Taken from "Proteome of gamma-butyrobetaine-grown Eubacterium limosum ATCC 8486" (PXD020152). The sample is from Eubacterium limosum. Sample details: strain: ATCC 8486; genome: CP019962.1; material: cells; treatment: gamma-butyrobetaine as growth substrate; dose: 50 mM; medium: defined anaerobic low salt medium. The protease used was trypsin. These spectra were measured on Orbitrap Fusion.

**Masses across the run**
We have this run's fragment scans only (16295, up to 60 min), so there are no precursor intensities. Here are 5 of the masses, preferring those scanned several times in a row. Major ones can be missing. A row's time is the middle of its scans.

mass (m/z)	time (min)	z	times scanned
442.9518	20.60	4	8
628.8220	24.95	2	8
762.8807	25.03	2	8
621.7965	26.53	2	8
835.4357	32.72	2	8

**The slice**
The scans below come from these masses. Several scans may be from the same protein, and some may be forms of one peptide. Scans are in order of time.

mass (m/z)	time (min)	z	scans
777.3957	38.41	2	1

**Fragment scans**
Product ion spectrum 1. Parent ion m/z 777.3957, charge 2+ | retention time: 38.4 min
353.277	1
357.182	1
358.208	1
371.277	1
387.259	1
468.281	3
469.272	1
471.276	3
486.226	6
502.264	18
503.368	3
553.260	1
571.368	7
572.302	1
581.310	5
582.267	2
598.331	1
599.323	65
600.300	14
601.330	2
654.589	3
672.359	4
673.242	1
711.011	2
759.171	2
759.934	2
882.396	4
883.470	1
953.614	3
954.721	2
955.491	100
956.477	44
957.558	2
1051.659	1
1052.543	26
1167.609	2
Top candidate: EIQDIPWAVDPASI
Confidence: 0.90
From: Propanediol dehydratase (pduC, A0AAC9QSZ4)
Annotated peaks: 357.182 (internal IQD); 486.226 (b4); 502.264 (y5); 581.310 (b5-H2O); 582.267 (b5-NH3); 599.323 (b5); 601.330 (y6); 672.359 (y7); 955.491 (y9); 1052.543 (b9); 1167.609 (b10)

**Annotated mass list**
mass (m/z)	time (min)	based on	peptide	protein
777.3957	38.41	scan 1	EIQDIPWAVDPASI	pduC